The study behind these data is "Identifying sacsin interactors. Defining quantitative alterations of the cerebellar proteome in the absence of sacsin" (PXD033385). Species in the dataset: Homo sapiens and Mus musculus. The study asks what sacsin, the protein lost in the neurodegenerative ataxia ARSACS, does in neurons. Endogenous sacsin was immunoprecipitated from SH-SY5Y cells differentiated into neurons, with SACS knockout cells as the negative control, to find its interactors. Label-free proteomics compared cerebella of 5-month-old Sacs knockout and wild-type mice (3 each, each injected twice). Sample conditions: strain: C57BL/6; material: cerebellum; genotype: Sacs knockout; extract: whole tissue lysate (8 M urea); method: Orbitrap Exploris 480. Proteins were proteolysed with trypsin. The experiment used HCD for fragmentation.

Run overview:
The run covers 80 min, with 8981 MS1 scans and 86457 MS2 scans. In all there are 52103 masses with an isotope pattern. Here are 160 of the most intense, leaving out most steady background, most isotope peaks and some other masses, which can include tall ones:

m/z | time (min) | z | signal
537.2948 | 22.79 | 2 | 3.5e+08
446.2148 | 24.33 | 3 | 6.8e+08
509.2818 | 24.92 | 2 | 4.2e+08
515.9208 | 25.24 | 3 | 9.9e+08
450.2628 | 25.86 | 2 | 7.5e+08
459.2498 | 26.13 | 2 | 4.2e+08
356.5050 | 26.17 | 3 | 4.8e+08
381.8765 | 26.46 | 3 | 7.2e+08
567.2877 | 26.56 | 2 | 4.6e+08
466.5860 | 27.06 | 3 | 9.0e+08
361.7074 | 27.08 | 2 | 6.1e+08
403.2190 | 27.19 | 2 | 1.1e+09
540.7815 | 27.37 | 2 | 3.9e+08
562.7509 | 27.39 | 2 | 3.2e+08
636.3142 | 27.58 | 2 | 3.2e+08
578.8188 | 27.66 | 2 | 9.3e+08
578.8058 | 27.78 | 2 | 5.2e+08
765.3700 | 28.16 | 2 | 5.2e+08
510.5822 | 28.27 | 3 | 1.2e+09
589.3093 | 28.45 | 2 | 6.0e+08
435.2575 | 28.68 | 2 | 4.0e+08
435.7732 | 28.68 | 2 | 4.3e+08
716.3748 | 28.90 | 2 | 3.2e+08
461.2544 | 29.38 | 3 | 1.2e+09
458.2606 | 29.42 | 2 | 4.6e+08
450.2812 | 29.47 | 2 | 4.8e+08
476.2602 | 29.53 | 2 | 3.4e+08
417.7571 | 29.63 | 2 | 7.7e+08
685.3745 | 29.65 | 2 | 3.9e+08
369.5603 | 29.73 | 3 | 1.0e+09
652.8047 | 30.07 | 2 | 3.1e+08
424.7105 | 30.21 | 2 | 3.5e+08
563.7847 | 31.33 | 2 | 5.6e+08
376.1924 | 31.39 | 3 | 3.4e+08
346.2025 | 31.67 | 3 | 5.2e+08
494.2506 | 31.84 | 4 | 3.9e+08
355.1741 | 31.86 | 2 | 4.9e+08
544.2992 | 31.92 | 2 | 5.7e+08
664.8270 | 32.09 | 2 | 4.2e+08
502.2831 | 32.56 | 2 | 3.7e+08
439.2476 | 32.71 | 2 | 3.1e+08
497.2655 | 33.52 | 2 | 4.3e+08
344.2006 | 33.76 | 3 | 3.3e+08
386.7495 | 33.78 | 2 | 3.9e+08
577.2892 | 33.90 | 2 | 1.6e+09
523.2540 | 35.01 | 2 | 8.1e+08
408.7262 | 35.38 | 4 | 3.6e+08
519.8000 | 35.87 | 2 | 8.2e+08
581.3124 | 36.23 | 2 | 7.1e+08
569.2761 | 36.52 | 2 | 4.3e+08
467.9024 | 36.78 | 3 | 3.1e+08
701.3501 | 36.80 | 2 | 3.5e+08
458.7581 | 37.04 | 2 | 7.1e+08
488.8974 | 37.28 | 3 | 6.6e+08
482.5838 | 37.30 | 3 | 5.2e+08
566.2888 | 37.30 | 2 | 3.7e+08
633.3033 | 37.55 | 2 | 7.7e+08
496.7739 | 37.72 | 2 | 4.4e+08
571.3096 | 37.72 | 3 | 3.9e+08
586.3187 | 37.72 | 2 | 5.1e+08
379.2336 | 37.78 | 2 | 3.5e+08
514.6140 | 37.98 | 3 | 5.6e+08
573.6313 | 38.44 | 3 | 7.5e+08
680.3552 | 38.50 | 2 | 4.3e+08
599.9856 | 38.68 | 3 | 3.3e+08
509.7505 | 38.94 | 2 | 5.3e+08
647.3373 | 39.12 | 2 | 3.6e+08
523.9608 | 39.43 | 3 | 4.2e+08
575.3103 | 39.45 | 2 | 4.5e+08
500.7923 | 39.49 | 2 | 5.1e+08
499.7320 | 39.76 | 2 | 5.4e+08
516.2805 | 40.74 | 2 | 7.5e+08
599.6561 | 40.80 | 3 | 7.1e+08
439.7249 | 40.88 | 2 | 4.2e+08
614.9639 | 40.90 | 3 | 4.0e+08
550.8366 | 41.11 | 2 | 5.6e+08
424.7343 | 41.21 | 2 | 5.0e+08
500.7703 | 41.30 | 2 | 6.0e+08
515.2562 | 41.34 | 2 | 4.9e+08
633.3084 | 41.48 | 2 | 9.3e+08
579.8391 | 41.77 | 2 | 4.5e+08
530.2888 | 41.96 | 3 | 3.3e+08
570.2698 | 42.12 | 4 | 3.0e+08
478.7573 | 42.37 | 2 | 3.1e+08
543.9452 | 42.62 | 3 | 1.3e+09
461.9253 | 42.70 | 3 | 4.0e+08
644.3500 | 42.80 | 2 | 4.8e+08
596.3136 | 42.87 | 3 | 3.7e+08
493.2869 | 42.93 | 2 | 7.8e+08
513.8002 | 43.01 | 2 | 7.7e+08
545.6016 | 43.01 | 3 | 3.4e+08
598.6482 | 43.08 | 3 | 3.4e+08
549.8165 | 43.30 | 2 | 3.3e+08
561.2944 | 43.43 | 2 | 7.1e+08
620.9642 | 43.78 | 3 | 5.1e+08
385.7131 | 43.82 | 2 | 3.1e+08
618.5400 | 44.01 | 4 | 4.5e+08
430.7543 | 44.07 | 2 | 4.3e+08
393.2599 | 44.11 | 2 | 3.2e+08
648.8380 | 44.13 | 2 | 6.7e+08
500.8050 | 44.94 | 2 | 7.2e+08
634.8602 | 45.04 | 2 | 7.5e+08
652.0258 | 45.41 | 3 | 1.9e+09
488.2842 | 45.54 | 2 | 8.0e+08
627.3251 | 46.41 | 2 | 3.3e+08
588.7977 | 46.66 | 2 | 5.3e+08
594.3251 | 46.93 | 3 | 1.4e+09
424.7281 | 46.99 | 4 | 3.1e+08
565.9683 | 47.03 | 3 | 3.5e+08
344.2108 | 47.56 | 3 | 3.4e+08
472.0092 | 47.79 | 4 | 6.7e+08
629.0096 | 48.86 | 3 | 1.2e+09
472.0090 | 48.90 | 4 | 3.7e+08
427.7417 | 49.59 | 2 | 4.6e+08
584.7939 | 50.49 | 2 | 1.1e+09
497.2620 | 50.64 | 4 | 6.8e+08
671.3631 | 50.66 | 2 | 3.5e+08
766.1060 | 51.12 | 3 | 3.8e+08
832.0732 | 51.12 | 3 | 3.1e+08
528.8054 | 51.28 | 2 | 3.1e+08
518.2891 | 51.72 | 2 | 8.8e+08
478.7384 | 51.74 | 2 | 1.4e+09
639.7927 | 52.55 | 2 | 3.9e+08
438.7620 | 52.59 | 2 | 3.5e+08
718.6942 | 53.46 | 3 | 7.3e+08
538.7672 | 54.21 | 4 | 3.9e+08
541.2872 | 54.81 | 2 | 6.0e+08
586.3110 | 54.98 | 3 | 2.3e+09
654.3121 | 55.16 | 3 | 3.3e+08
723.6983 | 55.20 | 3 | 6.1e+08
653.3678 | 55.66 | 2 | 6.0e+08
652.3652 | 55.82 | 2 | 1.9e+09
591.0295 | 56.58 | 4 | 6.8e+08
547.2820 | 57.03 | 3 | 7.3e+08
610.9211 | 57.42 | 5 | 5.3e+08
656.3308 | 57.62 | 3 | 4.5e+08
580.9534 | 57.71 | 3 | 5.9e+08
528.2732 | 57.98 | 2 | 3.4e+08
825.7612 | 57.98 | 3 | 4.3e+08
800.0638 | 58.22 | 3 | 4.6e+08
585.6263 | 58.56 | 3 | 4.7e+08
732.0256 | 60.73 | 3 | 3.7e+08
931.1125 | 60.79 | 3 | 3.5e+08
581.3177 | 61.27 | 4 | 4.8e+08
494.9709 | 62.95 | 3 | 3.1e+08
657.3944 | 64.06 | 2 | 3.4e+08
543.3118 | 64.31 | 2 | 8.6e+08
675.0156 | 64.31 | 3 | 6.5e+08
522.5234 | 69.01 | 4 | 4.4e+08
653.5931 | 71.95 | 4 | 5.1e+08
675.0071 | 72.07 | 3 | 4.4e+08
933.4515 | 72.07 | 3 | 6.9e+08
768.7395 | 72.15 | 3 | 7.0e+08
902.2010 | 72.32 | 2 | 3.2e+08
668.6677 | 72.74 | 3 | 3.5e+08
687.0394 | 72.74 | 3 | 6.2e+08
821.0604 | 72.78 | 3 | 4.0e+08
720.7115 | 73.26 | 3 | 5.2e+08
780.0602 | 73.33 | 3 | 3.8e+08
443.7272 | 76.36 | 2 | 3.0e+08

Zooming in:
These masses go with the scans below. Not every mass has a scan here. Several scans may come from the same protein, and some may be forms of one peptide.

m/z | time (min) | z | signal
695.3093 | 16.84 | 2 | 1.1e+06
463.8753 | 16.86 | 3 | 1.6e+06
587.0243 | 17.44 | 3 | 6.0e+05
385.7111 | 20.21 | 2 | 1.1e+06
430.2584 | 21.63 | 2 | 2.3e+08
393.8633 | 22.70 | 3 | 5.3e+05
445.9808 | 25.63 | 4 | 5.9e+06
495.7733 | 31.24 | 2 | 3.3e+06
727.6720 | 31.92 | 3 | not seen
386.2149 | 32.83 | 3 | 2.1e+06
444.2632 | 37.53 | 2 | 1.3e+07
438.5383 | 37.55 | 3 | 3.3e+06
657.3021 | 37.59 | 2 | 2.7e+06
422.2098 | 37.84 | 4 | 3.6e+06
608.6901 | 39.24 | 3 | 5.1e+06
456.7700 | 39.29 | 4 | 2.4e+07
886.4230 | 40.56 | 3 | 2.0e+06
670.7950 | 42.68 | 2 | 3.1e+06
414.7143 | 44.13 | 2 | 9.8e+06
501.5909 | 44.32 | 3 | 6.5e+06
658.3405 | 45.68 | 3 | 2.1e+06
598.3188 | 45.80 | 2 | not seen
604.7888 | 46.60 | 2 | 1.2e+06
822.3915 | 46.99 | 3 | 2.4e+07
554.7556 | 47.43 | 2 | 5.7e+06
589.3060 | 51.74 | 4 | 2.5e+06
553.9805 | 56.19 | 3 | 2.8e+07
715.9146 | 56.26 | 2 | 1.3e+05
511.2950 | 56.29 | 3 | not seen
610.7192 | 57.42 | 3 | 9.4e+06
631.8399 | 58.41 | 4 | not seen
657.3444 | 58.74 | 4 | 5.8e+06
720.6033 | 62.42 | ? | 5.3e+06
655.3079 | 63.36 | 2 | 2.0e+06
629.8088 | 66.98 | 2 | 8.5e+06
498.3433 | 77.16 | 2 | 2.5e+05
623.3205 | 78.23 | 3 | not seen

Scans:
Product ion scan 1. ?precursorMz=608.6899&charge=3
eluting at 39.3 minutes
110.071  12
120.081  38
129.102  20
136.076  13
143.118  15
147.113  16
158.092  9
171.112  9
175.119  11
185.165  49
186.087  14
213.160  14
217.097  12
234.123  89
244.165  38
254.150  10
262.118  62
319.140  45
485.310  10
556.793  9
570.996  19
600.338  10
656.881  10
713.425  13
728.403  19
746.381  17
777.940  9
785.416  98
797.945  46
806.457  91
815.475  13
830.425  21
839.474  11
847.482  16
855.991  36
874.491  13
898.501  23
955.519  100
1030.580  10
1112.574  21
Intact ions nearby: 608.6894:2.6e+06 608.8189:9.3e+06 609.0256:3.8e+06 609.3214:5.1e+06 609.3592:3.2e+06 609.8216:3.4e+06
Assignment: IVGELTGFRPVRPQVR
Match probability: 90%
Close rivals: none in contention
From: D-amino-acid oxidase (Dao, P18894)
Assigned peaks: imm F at 120.081, y1-NH3 at 158.092, y1 at 175.119, a2 at 185.165, b2 at 213.160, y15+++ at 570.996, y11++ at 656.881, y12++ at 713.425, y13++ at 777.940, y14-NH3++ at 797.945, y14++ at 806.457, y15-NH3++ at 847.482, y15++ at 855.991
Probable co-eluting peptide: NFGIGQDIQPK, charge 2, m/z 608.82; its peaks: y1 at 147.113, y2 at 244.165, b2 at 262.118, b3 at 319.140, y4 at 485.310, y5 at 600.338, y7 at 785.416, y8 at 898.501, y9 at 955.519

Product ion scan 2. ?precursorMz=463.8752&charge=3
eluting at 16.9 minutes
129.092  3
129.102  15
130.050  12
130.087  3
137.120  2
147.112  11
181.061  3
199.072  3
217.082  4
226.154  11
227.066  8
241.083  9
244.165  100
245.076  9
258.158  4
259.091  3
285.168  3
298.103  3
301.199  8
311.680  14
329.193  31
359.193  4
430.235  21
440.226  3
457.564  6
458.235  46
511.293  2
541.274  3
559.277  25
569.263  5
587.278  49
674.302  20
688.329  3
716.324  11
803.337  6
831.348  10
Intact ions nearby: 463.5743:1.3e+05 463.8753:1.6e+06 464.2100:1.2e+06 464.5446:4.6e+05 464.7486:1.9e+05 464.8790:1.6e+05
Assignment: RTAEEEDEADPK
Match probability: 99%
Close rivals: none in contention
From: Ptms protein (Ptms, Q66JR8)
Assigned peaks: y1-H2O at 129.102, y1-NH3 at 130.087, y1 at 147.112, int ED-CO at 217.082, y2-H2O at 226.154, int ED-H2O at 227.066, int EE-H2O at 241.083, y2 at 244.165, int ED at 245.076, b2 at 258.158, int EE at 259.091, a3 at 301.199, b3 at 329.193, y3 at 359.193, y4 at 430.235, b4-H2O at 440.226, b4 at 458.235, y5 at 559.277, b5-H2O at 569.263, b5 at 587.278, y6 at 674.302, a6 at 688.329, b6 at 716.324, y7 at 803.337, b7 at 831.348

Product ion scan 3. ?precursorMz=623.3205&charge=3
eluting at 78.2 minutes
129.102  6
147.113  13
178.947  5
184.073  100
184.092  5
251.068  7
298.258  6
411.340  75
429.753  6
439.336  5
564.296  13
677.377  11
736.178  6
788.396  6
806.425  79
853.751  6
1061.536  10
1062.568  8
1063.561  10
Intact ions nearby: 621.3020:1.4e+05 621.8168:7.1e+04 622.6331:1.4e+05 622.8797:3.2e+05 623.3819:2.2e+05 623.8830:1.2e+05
Assignment: QQHLGLEQDM(+15.99)LRLDR
Match probability: 35%
Close rivals: none in contention
From: Serine/threonine-protein kinase VRK1 (Vrk1, Q80X41), if the peptide is right
Assigned peaks: b5 at 564.296, b6 at 677.377, b7-H2O at 788.396, b7 at 806.425

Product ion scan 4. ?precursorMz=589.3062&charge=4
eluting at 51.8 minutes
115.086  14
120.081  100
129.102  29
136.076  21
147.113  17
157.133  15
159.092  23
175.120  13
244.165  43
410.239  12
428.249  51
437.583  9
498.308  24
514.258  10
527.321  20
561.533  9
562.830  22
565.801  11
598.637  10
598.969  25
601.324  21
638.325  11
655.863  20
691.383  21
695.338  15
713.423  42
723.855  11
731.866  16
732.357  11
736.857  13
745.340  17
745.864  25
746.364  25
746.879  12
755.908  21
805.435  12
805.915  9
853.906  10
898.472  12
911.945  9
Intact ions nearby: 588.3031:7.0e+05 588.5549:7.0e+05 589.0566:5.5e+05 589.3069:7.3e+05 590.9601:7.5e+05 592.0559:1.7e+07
Assignment: IPSNM(+15.99)WVEAWETAKPVPARR
Match probability: 90%
Close rivals: none in contention
From: Rab3 GTPase-activating protein catalytic subunit (Rab3gap1, Q80UJ7)
Assigned peaks: imm W at 159.092, y1 at 175.120, y11+++ at 437.583, y9++ at 498.308, y10++ at 562.830, y11++ at 655.863, y12++ at 691.383, b6 at 745.340, y13++ at 755.908, y14++ at 805.435, y15++ at 898.472

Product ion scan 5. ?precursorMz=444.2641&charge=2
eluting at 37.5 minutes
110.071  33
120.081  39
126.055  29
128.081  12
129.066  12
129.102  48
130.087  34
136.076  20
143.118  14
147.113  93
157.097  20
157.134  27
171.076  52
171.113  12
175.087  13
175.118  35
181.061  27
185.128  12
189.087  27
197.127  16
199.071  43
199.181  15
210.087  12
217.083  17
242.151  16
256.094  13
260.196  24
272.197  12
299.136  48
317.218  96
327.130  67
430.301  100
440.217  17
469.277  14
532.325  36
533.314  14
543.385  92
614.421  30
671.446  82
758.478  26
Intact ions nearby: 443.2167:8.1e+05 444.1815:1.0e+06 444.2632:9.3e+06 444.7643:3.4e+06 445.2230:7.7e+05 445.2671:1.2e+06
Assignment: ESGALLGLK
Match probability: 99%
Close rivals: none in contention
From: Regulating synaptic membrane exocytosis protein 1 (Rims1, Q99NE5)
Assigned peaks: int GA at 129.066, y1-H2O at 129.102, y1-NH3 at 130.087, int LG-CO at 143.118, y1 at 147.113, int AL-CO at 157.134, int LG at 171.113, int AL at 185.128, a2 at 189.087, b2-H2O at 199.071, b2 at 217.083, int GAL at 242.151, b3-H2O at 256.094, y2 at 260.196, y5++ at 272.197, y3 at 317.218, b4-H2O at 327.130, y4 at 430.301, b5-H2O at 440.217, y5 at 543.385, y6 at 614.421, y7 at 671.446, y8 at 758.478

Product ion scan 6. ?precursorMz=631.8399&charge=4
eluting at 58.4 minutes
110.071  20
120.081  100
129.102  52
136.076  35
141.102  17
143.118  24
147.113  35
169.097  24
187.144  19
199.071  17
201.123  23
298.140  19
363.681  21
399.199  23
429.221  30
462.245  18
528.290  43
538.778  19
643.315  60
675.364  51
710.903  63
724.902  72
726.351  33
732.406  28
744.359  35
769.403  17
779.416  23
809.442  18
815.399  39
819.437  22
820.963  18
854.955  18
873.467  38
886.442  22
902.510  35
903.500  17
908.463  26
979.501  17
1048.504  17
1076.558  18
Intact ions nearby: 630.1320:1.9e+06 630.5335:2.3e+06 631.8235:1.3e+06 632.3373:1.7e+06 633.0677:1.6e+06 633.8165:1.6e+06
Assignment: VRAGGPGLERAEVGVPAEFGIWTR
Match probability: 90%
Close rivals: none in contention
From: Filamin-A (Flna, Q8BTM8)
Assigned peaks: b2-NH3++ at 120.081, int PAE at 298.140, y3 at 462.245, y9++ at 538.778, b14++ at 675.364, b15++ at 724.902, y6 at 779.416, b9-H2O at 819.437, b18++ at 873.467, y7 at 908.463, y8 at 979.501, y9 at 1076.558

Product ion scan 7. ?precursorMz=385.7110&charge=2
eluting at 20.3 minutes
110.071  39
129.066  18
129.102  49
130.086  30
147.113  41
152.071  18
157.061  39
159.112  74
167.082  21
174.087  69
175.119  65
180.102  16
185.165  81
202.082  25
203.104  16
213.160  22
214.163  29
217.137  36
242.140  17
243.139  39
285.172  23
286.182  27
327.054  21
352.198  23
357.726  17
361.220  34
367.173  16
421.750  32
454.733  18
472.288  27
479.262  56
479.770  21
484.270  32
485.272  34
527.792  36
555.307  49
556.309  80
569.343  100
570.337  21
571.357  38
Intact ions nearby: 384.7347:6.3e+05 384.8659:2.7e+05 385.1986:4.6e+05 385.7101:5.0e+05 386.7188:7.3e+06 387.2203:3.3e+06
Assignment: unassigned

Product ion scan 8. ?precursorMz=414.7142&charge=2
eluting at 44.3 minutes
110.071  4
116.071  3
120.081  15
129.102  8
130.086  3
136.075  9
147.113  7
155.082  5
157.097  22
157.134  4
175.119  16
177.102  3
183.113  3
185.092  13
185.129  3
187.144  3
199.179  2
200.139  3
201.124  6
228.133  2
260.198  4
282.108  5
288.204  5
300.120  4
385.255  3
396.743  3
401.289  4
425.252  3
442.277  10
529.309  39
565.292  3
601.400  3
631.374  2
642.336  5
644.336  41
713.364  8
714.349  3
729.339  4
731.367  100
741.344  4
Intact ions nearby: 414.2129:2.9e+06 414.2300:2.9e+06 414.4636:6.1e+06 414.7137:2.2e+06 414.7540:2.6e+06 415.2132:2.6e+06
Assignment: PSDSGPLR
Match probability: 99%
Close rivals: none in contention
From: Amphiphysin (Amph, Q7TQF7)
Assigned peaks: int GP at 155.082, a2 at 157.097, y1 at 175.119, b2 at 185.092, b3-H2O at 282.108, y2 at 288.204, b3 at 300.120, y3 at 385.255, y4-NH3 at 425.252, y4 at 442.277, y5 at 529.309, y6 at 644.336, y7-H2O at 713.364, y7 at 731.367

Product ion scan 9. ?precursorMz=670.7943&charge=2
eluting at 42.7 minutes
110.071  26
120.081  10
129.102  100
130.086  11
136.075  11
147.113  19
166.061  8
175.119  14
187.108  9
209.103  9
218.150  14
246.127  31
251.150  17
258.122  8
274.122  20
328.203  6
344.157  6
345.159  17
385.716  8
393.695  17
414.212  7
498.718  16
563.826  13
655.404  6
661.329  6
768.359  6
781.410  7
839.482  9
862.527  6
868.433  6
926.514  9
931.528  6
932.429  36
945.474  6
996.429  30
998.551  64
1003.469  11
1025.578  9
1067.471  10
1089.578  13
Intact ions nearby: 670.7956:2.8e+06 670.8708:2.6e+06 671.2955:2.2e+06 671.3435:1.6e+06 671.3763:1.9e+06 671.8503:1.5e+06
Assignment: C(+57.02)LAPM(+15.99)MSEVMR
Match probability: 40%
Close rivals: C(+57.02)LAPMM(+15.99)SEVMR (confidence 35%); C(+57.02)LAPMMSEVM(+15.99)R (confidence 15%)
From: Trifunctional enzyme subunit alpha, mitochondrial (Hadha, Q8BMS1)
Assigned peaks for the first candidate: y1 at 175.119, a2 at 246.127, b2 at 274.122, b3 at 345.159, y8++ at 498.718, y8-CH4SO at 932.429, y8 at 996.429, y9-CH4SO at 1003.469, y9 at 1067.471

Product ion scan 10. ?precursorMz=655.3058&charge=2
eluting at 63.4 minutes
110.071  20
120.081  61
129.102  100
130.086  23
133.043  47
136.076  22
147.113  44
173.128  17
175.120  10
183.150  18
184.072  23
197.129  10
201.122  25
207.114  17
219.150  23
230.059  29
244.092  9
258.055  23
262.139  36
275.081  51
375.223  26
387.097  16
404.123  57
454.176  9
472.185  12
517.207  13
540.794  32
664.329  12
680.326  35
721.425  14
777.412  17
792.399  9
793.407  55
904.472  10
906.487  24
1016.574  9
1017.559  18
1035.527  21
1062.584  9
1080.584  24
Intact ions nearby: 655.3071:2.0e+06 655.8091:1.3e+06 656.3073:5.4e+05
Assignment: C(+57.02)NEIISW(+31.99)LDK
Match probability: 90%
Close rivals: none in contention
From: Heat shock cognate 71 kDa protein (Hspa8, P63017)
Assigned peaks: y1-H2O at 129.102, y1-NH3 at 130.086, a1 at 133.043, y1 at 147.113, int IS-CO at 173.128, int IS at 201.122, int NE at 244.092, b2-NH3 at 258.055, y2 at 262.139, b2 at 275.081, y3 at 375.223, b3-NH3 at 387.097, b3 at 404.123, b4 at 517.207, y5 at 680.326, y6 at 793.407, y7 at 906.487, y8 at 1035.527

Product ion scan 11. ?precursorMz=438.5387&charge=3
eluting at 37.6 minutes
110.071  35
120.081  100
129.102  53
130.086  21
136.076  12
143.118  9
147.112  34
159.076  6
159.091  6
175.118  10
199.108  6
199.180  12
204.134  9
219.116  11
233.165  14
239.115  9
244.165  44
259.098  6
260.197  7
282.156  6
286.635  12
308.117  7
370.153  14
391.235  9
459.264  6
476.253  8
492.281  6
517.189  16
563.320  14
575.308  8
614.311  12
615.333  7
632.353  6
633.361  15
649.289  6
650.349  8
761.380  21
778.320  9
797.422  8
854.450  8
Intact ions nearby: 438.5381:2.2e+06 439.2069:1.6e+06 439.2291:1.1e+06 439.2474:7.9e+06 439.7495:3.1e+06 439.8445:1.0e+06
Assignment: HTMM(+15.99)FSATFPK
Match probability: 95%
Close rivals: none in contention
From: ATP-dependent RNA helicase DDX3X (Ddx3x, Q62167) (or a close relative)
Assigned peaks: imm H at 110.071, imm F at 120.081, y1-H2O at 129.102, y1-NH3 at 130.086, y1 at 147.112, int SA at 159.076, b2 at 239.115, y2 at 244.165, b4++ at 259.098, b3 at 370.153, y3 at 391.235, y4 at 492.281, b4 at 517.189, y5 at 563.320, y6 at 650.349, y7 at 797.422

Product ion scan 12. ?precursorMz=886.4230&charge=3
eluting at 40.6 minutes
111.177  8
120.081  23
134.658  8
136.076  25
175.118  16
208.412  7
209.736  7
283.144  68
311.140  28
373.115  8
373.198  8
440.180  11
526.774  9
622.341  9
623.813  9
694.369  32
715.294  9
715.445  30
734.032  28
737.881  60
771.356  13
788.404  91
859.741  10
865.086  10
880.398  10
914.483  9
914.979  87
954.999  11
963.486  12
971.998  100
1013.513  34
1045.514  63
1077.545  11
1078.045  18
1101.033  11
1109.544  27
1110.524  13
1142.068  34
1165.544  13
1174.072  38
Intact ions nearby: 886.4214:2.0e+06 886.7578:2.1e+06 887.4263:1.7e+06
Assignment: FYEQM(+15.99)NGPVTSGSRQEN(+0.98)GASVILR
Match probability: 80%
Close rivals: FYEQM(+15.99)NGPVTSGSRQ(+0.98)ENGASVILR (confidence 5%)
From: Isoform 3 of Elongation factor 1-delta (Eef1d, P57776-3) (or a close relative)
Assigned peaks for the first candidate: imm F at 120.081, imm Y at 136.076, y1 at 175.118, a2 at 283.144, b2 at 311.140, b3 at 440.180, y11++ at 622.341, y13++ at 694.369, y7 at 715.445, y14++ at 737.881, y15++ at 788.404, p-CH4SO+++ at 865.086, y18++ at 914.979, y19-NH3++ at 963.486, y19++ at 971.998, y20-CH4SO++ at 1013.513, y20++ at 1045.514, y21-CH4SO++ at 1077.545, y21-CH4SO++ isotope at 1078.045, y21-NH3++ at 1101.033, y21++ at 1109.544, y22-CH4SO++ at 1142.068, y22-NH3++ at 1165.544, y22++ at 1174.072

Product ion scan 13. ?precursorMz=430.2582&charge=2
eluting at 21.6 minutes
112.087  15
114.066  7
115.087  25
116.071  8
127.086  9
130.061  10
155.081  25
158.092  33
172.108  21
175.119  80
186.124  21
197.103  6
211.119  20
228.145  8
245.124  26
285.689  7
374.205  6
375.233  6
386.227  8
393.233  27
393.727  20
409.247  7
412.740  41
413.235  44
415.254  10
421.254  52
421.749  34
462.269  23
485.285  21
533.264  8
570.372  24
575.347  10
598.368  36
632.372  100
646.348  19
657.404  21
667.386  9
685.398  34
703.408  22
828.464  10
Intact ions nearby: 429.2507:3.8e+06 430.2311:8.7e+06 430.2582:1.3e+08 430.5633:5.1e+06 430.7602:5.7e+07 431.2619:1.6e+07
Assignment: RAIGSLSR
Match probability: 99%
Close rivals: none in contention
From: Trifunctional enzyme subunit alpha, mitochondrial (Hadha, Q8BMS1)
Assigned peaks: imm R-NH3 at 112.087, y1-NH3 at 158.092, y1 at 175.119, b2-NH3 at 211.119, b2 at 228.145, y2-NH3 at 245.124, y3 at 375.233, p-H2O++ at 421.254, p-NH3++ at 421.749, y4 at 462.269, b5 at 485.285, a6 at 570.372, b6 at 598.368, y6 at 632.372, a7 at 657.404, b7-H2O at 667.386, b7 at 685.398, y7 at 703.408

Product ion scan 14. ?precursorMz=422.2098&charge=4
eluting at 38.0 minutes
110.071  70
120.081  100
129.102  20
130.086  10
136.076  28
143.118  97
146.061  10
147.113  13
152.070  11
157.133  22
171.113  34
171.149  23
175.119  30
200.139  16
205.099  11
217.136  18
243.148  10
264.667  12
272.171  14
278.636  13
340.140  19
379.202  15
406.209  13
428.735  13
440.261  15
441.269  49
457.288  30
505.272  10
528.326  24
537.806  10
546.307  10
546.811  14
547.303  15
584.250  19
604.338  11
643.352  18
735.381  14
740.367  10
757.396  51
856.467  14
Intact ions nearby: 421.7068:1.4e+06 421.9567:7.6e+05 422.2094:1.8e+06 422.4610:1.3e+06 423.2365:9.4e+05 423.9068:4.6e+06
Assignment: HW(+15.99)PFM(+15.99)VVNDAGRPK
Match probability: 55%
Close rivals: H(+15.99)WPFM(+15.99)VVNDAGRPK (confidence 15%)
From: Heat shock cognate 71 kDa protein (Hspa8, P63017), if the peptide is right
Assigned peaks for the first candidate: imm H at 110.071, imm F at 120.081, y1-H2O at 129.102, y1-NH3 at 130.086, y1 at 147.113, y5++ at 264.667, b2 at 340.140, y7++ at 379.202, p-CH4SO++++ at 406.209, y8++ at 428.735, y4-NH3 at 440.261, y4 at 457.288, y5 at 528.326, y6 at 643.352, y7-NH3 at 740.367, y7 at 757.396, y8 at 856.467

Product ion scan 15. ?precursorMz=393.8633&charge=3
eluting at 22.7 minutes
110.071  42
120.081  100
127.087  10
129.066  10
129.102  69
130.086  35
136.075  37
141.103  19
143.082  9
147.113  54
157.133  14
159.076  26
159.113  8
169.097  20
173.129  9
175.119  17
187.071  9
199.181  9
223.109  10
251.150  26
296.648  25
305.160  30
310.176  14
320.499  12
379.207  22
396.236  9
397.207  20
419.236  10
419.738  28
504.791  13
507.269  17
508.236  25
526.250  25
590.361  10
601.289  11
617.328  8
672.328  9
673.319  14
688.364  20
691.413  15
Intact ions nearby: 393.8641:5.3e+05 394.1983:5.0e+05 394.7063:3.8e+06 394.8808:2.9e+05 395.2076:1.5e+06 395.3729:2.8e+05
Assignment: LHQQFESYK
Match probability: 99%
Close rivals: none in contention
From: Regulating synaptic membrane exocytosis protein 1 (Rims1, Q99NE5)
Assigned peaks: imm H at 110.071, imm F at 120.081, y1-H2O at 129.102, y1-NH3 at 130.086, imm Y at 136.075, y1 at 147.113, b2 at 251.150, y2 at 310.176, b3 at 379.207, y3 at 397.207, b4 at 507.269, y4-H2O at 508.236, y4 at 526.250, y5 at 673.319

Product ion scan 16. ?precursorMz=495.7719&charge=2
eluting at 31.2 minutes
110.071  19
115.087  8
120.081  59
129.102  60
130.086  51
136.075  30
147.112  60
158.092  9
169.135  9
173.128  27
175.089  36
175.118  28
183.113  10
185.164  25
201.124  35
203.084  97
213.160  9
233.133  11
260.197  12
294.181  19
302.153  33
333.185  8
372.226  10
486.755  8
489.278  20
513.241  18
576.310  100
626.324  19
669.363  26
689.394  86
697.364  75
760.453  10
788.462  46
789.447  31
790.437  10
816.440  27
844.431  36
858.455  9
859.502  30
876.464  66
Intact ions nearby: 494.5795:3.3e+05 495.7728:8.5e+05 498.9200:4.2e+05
Assignment: MAVISGVGTR
Match probability: 99%
Close rivals: none in contention
From: Elongator complex protein 3 (Elp3, Q9CZX0)
Assigned peaks: y1-NH3 at 158.092, int IS-CO at 173.128, a2 at 175.089, y1 at 175.118, int IS-H2O at 183.113, int VI-CO at 185.164, int IS at 201.124, b2 at 203.084, int VI at 213.160, b3 at 302.153, y3 at 333.185, y5 at 489.278, y6 at 576.310, y7 at 689.394, b8-H2O at 697.364, y8 at 788.462, y9 at 859.502

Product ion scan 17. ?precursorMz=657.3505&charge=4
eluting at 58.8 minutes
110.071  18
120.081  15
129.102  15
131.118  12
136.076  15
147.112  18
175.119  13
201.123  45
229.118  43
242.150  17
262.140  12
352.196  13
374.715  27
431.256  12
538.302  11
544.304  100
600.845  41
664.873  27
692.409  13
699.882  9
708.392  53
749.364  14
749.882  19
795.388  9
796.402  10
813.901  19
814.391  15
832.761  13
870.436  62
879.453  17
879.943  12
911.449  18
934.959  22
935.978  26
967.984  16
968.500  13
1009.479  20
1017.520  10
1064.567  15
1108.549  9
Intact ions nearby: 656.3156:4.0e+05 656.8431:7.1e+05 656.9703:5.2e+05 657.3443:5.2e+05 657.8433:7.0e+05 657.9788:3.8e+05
Assignment: IQTLHVLSGDM(+15.99)SQLPAGVRDFVAR
Match probability: 90%
Close rivals: none in contention
From: Phosphoenolpyruvate carboxykinase [GTP], mitochondrial (Pck2, Q8BH04)
Assigned peaks: imm H at 110.071, imm F at 120.081, y1 at 175.119, int LS at 201.123, b2 at 242.150, int TLH at 352.196, y10++ at 544.304, y11++ at 600.845, y12++ at 664.873, b6 at 692.409, y13-NH3++ at 699.882, y13++ at 708.392, y17-CH4SO++ at 879.453, y17++ at 911.449, y18++ at 967.984, y19++ at 1017.520, b10 at 1064.567

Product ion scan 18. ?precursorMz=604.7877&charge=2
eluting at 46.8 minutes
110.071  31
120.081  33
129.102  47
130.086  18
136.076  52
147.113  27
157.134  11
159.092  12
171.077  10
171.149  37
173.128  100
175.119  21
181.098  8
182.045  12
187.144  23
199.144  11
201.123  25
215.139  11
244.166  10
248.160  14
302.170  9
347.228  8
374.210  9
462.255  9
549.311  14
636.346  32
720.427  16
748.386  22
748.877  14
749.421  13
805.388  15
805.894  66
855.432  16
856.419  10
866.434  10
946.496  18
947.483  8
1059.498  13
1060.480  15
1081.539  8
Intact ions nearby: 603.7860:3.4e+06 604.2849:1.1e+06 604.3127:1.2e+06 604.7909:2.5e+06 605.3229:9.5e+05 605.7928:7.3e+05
Assignment: DM(+15.99)EELLSLDK
Match probability: 90%
Close rivals: none in contention
From: 1,5-anhydro-D-fructose reductase (Akr1e2, Q9DCT1)
Assigned peaks: y1-H2O at 129.102, y1-NH3 at 130.086, y1 at 147.113, y4 at 462.255, y8 at 946.496

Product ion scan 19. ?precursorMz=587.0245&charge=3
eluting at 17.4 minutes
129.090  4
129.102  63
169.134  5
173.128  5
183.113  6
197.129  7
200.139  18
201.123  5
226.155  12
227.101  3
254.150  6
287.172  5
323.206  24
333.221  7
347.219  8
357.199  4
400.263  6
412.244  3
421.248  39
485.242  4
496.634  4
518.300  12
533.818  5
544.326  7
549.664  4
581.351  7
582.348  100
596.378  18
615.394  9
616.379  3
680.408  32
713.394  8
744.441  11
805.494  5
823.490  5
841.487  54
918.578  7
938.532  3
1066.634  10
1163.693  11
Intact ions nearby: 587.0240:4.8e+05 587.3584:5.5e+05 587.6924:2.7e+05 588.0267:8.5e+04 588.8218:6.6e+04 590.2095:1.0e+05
Assignment: LSAKPVPPKPESKPRK
Match probability: 99%
Close rivals: none in contention
From: High mobility group nucleosome-binding domain-containing protein 3 (Hmgn3, Q9DCB1)
Assigned peaks: y1-H2O at 129.102, int PV-CO at 169.134, a2 at 173.128, b2-H2O at 183.113, int PV at 197.129, int AK at 200.139, b2 at 201.123, int KP at 226.155, int PE at 227.101, b3-H2O at 254.150, int SAK at 287.172, int PPK at 323.206, b7++ at 347.219, b4 at 400.263, y7-H2O++ at 412.244, y7++ at 421.248, y9++ at 533.818, p-NH3+++ at 581.351, y10++ at 582.348, b6 at 596.378, y5 at 615.394, int PVPPKP at 616.379, b13++ at 680.408, y6 at 744.441, y15++ at 823.490, y7 at 841.487, b9 at 918.578, y9 at 1066.634, y10 at 1163.693

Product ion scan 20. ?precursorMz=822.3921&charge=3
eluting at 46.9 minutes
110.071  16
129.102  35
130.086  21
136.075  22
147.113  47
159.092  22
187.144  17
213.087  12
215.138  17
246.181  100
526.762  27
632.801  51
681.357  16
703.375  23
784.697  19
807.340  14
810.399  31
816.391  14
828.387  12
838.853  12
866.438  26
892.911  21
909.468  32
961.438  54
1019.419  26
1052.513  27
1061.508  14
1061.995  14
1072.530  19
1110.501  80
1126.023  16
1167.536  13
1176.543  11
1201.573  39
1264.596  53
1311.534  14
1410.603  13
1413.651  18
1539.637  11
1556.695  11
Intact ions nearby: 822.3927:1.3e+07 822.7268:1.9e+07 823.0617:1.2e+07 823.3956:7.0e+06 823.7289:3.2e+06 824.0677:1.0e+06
Assignment: LTESLHEVYEPDWYGREDVK
Match probability: 99%
Close rivals: none in contention
From: Amphiphysin (Amph, Q7TQF7)
Assigned peaks: imm H at 110.071, y1-H2O at 129.102, y1-NH3 at 130.086, imm Y at 136.075, y1 at 147.113, imm W at 159.092, a2 at 187.144, int PD at 213.087, b2 at 215.138, y2 at 246.181, y8++ at 526.762, y10++ at 632.801, b6 at 681.357, y6 at 703.375, y19+++ at 784.697, b7 at 810.399, p-H2O+++ at 816.391, y13++ at 828.387, y7 at 866.438, y14++ at 892.911, b8 at 909.468, y15++ at 961.438, y8 at 1052.513, b9 at 1072.530, b18++ at 1110.501, y18++ at 1126.023, y9 at 1167.536, y19++ at 1176.543, b10 at 1201.573, y10 at 1264.596, b12 at 1413.651, y12 at 1556.695

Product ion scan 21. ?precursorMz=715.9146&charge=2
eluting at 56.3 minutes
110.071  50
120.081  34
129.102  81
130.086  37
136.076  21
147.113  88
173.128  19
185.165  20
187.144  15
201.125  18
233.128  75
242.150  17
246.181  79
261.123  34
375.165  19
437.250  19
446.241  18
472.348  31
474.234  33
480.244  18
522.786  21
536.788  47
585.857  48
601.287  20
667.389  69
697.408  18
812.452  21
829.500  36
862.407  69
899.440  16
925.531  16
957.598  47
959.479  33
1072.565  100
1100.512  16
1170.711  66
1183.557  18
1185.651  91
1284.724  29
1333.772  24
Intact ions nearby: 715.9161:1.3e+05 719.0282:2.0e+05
Assignment: PYGGVKLEDLIVK
Match probability: 99%
Close rivals: none in contention
From: Acetyl-CoA acetyltransferase, mitochondrial (Acat1, Q8QZT1)
Assigned peaks: y1-H2O at 129.102, y1-NH3 at 130.086, imm Y at 136.076, y1 at 147.113, a2 at 233.128, y2 at 246.181, b2 at 261.123, b4 at 375.165, a5 at 446.241, y4 at 472.348, b5 at 474.234, b9++ at 480.244, b10++ at 536.788, y11++ at 585.857, y12++ at 667.389, b7-H2O at 697.408, y7 at 829.500, y8 at 957.598, b9 at 959.479, b10 at 1072.565, y11 at 1170.711, b11 at 1185.651, b12 at 1284.724, y12 at 1333.772

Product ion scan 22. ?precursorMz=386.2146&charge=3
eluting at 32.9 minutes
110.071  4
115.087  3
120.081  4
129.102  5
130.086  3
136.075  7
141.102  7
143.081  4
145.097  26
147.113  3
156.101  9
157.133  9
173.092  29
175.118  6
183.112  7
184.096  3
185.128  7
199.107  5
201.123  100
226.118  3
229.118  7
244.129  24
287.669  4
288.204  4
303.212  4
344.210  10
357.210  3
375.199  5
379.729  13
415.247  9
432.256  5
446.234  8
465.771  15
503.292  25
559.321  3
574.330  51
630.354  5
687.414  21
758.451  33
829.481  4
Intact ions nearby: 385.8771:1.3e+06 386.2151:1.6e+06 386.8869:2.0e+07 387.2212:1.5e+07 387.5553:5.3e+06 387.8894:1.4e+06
Assignment: GDPVTIASQLR
Match probability: 99%
Close rivals: none in contention
From: Unconventional myosin-XVI (MYO16, Q9Y6X6, Homo sapiens)
Assigned peaks: y1 at 175.118, y5++ at 287.669, y2 at 288.204, y6++ at 344.210, y4 at 503.292, y5 at 574.330, y6 at 687.414

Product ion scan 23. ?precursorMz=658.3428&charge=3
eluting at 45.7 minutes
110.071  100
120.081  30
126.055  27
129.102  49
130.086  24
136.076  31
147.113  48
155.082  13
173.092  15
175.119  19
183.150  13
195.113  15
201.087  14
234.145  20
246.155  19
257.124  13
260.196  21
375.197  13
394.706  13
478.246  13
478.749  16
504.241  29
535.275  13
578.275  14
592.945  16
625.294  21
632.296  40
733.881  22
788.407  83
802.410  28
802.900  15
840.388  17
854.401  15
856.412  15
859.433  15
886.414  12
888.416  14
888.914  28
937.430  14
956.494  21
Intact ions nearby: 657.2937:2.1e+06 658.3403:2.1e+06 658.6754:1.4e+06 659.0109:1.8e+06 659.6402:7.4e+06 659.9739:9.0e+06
Assignment: (+43.01)-VNIHGGAVSLGHPIGMSGAR
Match probability: 35%
Close rivals: none in contention
From: Acetyl-CoA acetyltransferase, mitochondrial (Acat1, Q8QZT1), if the peptide is right
Assigned peaks: imm H at 110.071, y1 at 175.119, y2 at 246.155, b2 at 257.124, y8++ at 394.706, y17+++ at 535.275, y6 at 578.275, y16++ at 733.881, y8 at 788.407, y17++ at 802.410

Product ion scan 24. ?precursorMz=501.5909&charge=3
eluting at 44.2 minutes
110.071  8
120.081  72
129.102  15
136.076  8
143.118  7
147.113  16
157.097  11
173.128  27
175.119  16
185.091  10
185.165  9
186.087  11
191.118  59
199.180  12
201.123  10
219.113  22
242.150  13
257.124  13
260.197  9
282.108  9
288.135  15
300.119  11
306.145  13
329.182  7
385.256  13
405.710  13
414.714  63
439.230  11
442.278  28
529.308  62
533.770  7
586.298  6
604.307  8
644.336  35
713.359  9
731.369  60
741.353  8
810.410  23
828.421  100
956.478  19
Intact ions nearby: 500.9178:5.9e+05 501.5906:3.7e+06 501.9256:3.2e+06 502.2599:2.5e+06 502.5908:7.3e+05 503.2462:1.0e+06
Against scan 8, the neutral mass is about 674.34 Da heavier. Recurring here: scan 8's y1, y3, y4, y5, y6 and y7.
Assignment: AFSIQGAPSDSGPLR
Match probability: 99%
Close rivals: none in contention
From: Amphiphysin (Amph, Q7TQF7)
Assigned peaks: imm F at 120.081, int PS-CO at 157.097, int SI-CO at 173.128, y1 at 175.119, int PS at 185.091, int QG at 186.087, a2 at 191.118, int SI at 201.123, b2 at 219.113, int IQ at 242.150, int QGA at 257.124, int PSD-H2O at 282.108, b3-H2O at 288.135, int PSD at 300.119, b3 at 306.145, int SIQ at 329.182, y3 at 385.256, y8-H2O++ at 405.710, y8++ at 414.714, y4 at 442.278, y5 at 529.308, y11-H2O++ at 533.770, b6-H2O at 586.298, b6 at 604.307, y6 at 644.336, y7-H2O at 713.359, y7 at 731.369, y8-H2O at 810.410, y8 at 828.421, y10 at 956.478

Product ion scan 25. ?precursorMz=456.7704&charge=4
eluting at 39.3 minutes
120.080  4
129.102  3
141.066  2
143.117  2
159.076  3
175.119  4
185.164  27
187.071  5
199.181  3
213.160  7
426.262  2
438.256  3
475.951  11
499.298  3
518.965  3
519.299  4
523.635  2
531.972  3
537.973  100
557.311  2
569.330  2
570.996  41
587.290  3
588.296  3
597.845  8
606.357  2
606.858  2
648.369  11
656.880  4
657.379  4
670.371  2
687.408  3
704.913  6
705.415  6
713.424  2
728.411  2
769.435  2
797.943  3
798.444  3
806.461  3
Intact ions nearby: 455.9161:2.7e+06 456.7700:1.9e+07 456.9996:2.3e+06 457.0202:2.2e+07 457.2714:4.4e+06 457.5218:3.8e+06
Same neutral mass as scan 1, in a different charge state and at about the same time. Shared peaks include that scan's b2, y1, y11++, y12++, y14++ and y15+++.
Assignment: IVGELTGFRPVRPQVR
Match probability: 99%
Close rivals: none in contention
From: D-amino-acid oxidase (Dao, P18894)
Assigned peaks: imm F at 120.080, int TG-H2O at 141.066, int TG at 159.076, y1 at 175.119, a2 at 185.164, int GE at 187.071, b2 at 213.160, y7++ at 426.262, y11+++ at 438.256, y12+++ at 475.951, y4 at 499.298, y13+++ at 518.965, y13+++ isotope at 519.299, y14+++ at 537.973, y9-NH3++ at 569.330, y15+++ at 570.996, y10-NH3++ at 597.845, y10++ at 606.357, y10++ isotope at 606.858, y11-NH3++ at 648.369, y11++ at 656.880, y11++ isotope at 657.379, b7 at 670.371, y12-NH3++ at 704.913, y12-NH3++ isotope at 705.415, y12++ at 713.424, y13-NH3++ at 769.435, y14-NH3++ at 797.943, y14-NH3++ isotope at 798.444, y14++ at 806.461

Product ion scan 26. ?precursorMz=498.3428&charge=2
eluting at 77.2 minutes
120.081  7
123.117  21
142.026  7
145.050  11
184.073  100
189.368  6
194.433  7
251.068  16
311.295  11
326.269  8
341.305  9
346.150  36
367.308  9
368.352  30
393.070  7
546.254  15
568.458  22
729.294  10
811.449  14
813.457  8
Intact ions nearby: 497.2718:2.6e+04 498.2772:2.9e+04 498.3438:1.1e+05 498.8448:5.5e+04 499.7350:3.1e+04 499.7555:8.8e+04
Assignment: no peptide assigned

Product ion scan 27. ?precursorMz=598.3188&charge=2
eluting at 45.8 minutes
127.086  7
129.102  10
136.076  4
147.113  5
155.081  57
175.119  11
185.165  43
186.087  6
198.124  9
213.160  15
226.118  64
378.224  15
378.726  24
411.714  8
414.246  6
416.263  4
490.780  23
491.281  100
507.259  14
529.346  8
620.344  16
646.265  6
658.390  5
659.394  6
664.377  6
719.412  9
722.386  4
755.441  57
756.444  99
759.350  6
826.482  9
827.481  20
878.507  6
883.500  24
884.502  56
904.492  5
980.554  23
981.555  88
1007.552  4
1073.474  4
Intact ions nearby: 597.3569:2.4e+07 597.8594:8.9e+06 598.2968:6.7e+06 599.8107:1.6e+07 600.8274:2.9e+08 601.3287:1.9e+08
Assignment: TSETIQFLTR
Match probability: 90%
Close rivals: none in contention
From: EEF1A lysine methyltransferase 1 (Eef1akmt1, Q9CY45)
Assigned peaks: y1 at 175.119, y5 at 664.377, y7 at 878.507, y8 at 1007.552
Probable co-eluting peptide: IVPGAPELLQR, charge 2, m/z 596.85; its peaks: b2 at 213.160, y3 at 416.263, y4 at 529.346, y5 at 658.390, y6 at 755.441, y7 at 826.482, y8 at 883.500, y9 at 980.554

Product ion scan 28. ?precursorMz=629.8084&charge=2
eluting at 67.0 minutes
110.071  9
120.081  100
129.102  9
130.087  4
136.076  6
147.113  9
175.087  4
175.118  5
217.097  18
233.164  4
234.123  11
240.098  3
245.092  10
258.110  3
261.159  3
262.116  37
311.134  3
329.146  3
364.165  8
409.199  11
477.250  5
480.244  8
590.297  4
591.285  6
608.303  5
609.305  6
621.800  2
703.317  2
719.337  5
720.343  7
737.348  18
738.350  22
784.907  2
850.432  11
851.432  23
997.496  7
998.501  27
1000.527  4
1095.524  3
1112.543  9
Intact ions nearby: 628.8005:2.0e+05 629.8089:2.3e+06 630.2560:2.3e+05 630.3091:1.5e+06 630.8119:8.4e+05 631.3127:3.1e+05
Assignment: FNFLEQAFDK
Match probability: 99%
Close rivals: none in contention
From: BTB/POZ domain-containing protein KCTD12 (Kctd12, Q6WVG3)
Assigned peaks: imm F at 120.081, y1-H2O at 129.102, y1-NH3 at 130.087, y1 at 147.113, int FL-CO at 233.164, a2 at 234.123, int EQ-H2O at 240.098, b2-NH3 at 245.092, int EQ at 258.110, int FL at 261.159, b2 at 262.116, int EQA-H2O at 311.134, int EQA at 329.146, y4 at 480.244, y5-H2O at 590.297, y5 at 608.303, y6-H2O at 719.337, y6 at 737.348, y7 at 850.432

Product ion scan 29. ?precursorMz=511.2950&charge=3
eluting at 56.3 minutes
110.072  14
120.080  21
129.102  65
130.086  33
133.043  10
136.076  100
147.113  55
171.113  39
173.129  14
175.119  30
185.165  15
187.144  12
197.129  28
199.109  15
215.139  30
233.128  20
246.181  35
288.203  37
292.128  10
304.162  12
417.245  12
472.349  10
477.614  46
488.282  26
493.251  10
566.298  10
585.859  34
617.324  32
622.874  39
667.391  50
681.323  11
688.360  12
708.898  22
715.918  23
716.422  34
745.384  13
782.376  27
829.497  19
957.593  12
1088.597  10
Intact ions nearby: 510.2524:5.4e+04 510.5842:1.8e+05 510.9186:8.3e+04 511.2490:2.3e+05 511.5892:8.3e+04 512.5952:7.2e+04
Against scan 21, the neutral mass is about 101.05 Da heavier. The peaks in common include scan 21's y1, y2, y4, y7, y8, y11++ and y12++.
Assignment: TPYGGVKLEDLIVK
Match probability: 99%
Close rivals: none in contention
From: Acetyl-CoA acetyltransferase, mitochondrial (Acat1, Q8QZT1)
Assigned peaks: y1-H2O at 129.102, y1-NH3 at 130.086, imm Y at 136.076, y1 at 147.113, a2 at 171.113, b2 at 199.109, y2 at 246.181, y4 at 472.349, y13+++ at 477.614, y11++ at 585.859, y12++ at 667.391, y13++ at 715.918, y6 at 716.422, y7 at 829.497, y8 at 957.593

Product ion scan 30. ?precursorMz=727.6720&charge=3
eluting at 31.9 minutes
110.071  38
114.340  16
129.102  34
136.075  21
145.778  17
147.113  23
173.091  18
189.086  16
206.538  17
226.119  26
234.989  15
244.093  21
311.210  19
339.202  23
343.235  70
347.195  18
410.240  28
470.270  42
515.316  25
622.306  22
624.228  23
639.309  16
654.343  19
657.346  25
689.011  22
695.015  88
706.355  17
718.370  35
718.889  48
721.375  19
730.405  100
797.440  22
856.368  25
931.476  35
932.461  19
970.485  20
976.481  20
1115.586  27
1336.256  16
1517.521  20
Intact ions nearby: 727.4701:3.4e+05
Assignment: unassigned

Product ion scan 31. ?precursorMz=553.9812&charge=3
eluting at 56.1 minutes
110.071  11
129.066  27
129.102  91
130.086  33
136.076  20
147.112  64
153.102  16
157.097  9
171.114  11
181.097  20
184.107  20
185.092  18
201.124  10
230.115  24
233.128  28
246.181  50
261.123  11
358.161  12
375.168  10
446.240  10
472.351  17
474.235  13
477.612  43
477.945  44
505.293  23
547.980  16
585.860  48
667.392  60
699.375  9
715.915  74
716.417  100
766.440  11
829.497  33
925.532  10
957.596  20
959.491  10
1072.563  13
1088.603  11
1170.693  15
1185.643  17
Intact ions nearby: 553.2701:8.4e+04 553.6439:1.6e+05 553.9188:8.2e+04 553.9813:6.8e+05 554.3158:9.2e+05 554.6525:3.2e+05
Against scan 29, the neutral mass is about 128.06 Da heavier. The peaks in common include that scan's y4, y6, y7, y8, y11++, y12++, y13++ and y13+++.
Assignment: GATPYGGVKLEDLIVK
Match probability: 99%
Close rivals: none in contention
From: Acetyl-CoA acetyltransferase, mitochondrial (Acat1, Q8QZT1)
Assigned peaks: b2 at 129.066, y1-H2O at 129.102, y1-NH3 at 130.086, imm Y at 136.076, y1 at 147.112, int GV at 157.097, b3 at 230.115, int PY-CO at 233.128, y2 at 246.181, int PY at 261.123, int LED at 358.161, int PYGG at 375.168, y4 at 472.351, int PYGGV at 474.235, y13+++ at 477.612, y13+++ isotope at 477.945, p-H2O+++ at 547.980, y11++ at 585.860, y12++ at 667.392, b14-NH3++ at 699.375, y13++ at 715.915, y6 at 716.417, y14++ at 766.440, y7 at 829.497, y8 at 957.596, y11 at 1170.693

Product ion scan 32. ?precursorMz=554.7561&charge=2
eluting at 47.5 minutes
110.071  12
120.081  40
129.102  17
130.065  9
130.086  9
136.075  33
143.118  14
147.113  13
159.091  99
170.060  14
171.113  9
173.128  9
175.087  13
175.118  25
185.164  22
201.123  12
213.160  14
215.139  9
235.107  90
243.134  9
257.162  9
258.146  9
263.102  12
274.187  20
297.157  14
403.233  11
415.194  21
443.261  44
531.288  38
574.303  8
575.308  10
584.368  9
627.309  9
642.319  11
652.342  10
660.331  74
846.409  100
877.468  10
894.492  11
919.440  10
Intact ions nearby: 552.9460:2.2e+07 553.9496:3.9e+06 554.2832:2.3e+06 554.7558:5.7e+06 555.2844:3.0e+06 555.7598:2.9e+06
Assignment: DFWEQEVR
Match probability: 99%
Close rivals: none in contention
From: Phosphoenolpyruvate carboxykinase [GTP], mitochondrial (Pck2, Q8BH04)
Assigned peaks: imm F at 120.081, imm W at 159.091, y1 at 175.118, a2 at 235.107, y2-NH3 at 257.162, b2 at 263.102, y2 at 274.187, y3 at 403.233, y6-NH3++ at 415.194, y4 at 531.288, y5-H2O at 642.319, y5 at 660.331, y6 at 846.409

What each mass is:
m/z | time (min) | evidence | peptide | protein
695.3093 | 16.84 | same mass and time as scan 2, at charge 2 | RTAEEEDEADPK | Ptms
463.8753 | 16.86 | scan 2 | RTAEEEDEADPK | Ptms
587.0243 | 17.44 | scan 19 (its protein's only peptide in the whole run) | LSAKPVPPKPESKPRK | Hmgn3 (rests on one peptide)
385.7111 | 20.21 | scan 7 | not assigned | -
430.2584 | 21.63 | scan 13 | RAIGSLSR | Hadha
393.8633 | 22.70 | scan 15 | LHQQFESYK | Rims1
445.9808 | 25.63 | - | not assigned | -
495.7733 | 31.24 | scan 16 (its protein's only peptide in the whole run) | MAVISGVGTR | Elp3 (rests on one peptide)
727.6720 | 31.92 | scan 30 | not assigned | -
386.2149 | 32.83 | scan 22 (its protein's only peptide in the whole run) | GDPVTIASQLR | MYO16 (rests on one peptide)
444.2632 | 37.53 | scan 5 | ESGALLGLK | Rims1
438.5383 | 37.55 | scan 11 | HTMM(+15.99)FSATFPK | Ddx3x (or a close relative)
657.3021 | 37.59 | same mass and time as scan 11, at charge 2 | HTMM(+15.99)FSATFPK | Ddx3x (or a close relative)
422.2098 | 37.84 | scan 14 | HW(+15.99)PFM(+15.99)VVNDAGRPK (uncertain) | Hspa8, if the peptide is right
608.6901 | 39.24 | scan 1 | IVGELTGFRPVRPQVR | Dao
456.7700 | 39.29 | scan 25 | IVGELTGFRPVRPQVR | Dao
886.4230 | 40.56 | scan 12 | FYEQM(+15.99)NGPVTSGSRQEN(+0.98)GASVILR (site uncertain) | Eef1d (or a close relative)
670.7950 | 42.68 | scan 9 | C(+57.02)LAPM(+15.99)MSEVMR (site uncertain) | Hadha
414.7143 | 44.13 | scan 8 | PSDSGPLR | Amph
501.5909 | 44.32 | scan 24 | AFSIQGAPSDSGPLR | Amph
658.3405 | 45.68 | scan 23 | (+43.01)-VNIHGGAVSLGHPIGMSGAR (only a guess) | Acat1, if the peptide is right
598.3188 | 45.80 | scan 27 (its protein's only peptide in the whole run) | TSETIQFLTR | Eef1akmt1 (rests on one peptide)
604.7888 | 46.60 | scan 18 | DM(+15.99)EELLSLDK | Akr1e2
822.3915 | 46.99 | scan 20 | LTESLHEVYEPDWYGREDVK | Amph
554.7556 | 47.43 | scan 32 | DFWEQEVR | Pck2
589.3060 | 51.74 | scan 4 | IPSNM(+15.99)WVEAWETAKPVPARR | Rab3gap1
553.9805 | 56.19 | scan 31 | GATPYGGVKLEDLIVK | Acat1
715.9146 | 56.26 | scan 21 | PYGGVKLEDLIVK | Acat1
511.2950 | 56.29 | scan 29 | TPYGGVKLEDLIVK | Acat1
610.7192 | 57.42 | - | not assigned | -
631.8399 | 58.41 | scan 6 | VRAGGPGLERAEVGVPAEFGIWTR | Flna
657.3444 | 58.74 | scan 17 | IQTLHVLSGDM(+15.99)SQLPAGVRDFVAR | Pck2
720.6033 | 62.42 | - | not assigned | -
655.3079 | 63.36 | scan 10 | C(+57.02)NEIISW(+31.99)LDK | Hspa8
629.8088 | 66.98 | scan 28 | FNFLEQAFDK | Kctd12
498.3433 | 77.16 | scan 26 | not assigned | -
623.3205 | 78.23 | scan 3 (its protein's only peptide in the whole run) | QQHLGLEQDM(+15.99)LRLDR (only a guess) | Vrk1, if the peptide is right (rests on one peptide)

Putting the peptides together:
- Scans 5 and 15: 2 peptides of Regulating synaptic membrane exocytosis protein 1 (Rims1, Q99NE5). These scans cover residues 107-115 and 446-454 of its 1463 residues.
- Scans 8, 20 and 24: 3 peptides of Amphiphysin (Amph, Q7TQF7). These scans cover residues 77-96 and 242-256 of its 686 residues.
- Scans 9 and 13: 2 peptides of Trifunctional enzyme subunit alpha, mitochondrial (Hadha, Q8BMS1). These scans cover residues 5-12 and 550-560 of its 763 residues.
- Scans 17 and 32: 2 peptides of Phosphoenolpyruvate carboxykinase [GTP], mitochondrial (Pck2, Q8BH04). These scans cover residues 27-50 and 601-608 of its 640 residues.
- Scans 21, 29 and 31: 3 peptides of Acetyl-CoA acetyltransferase, mitochondrial (Acat1, Q8QZT1). These scans cover residues 163-178 of its 424 residues. Scan 23 may belong here too.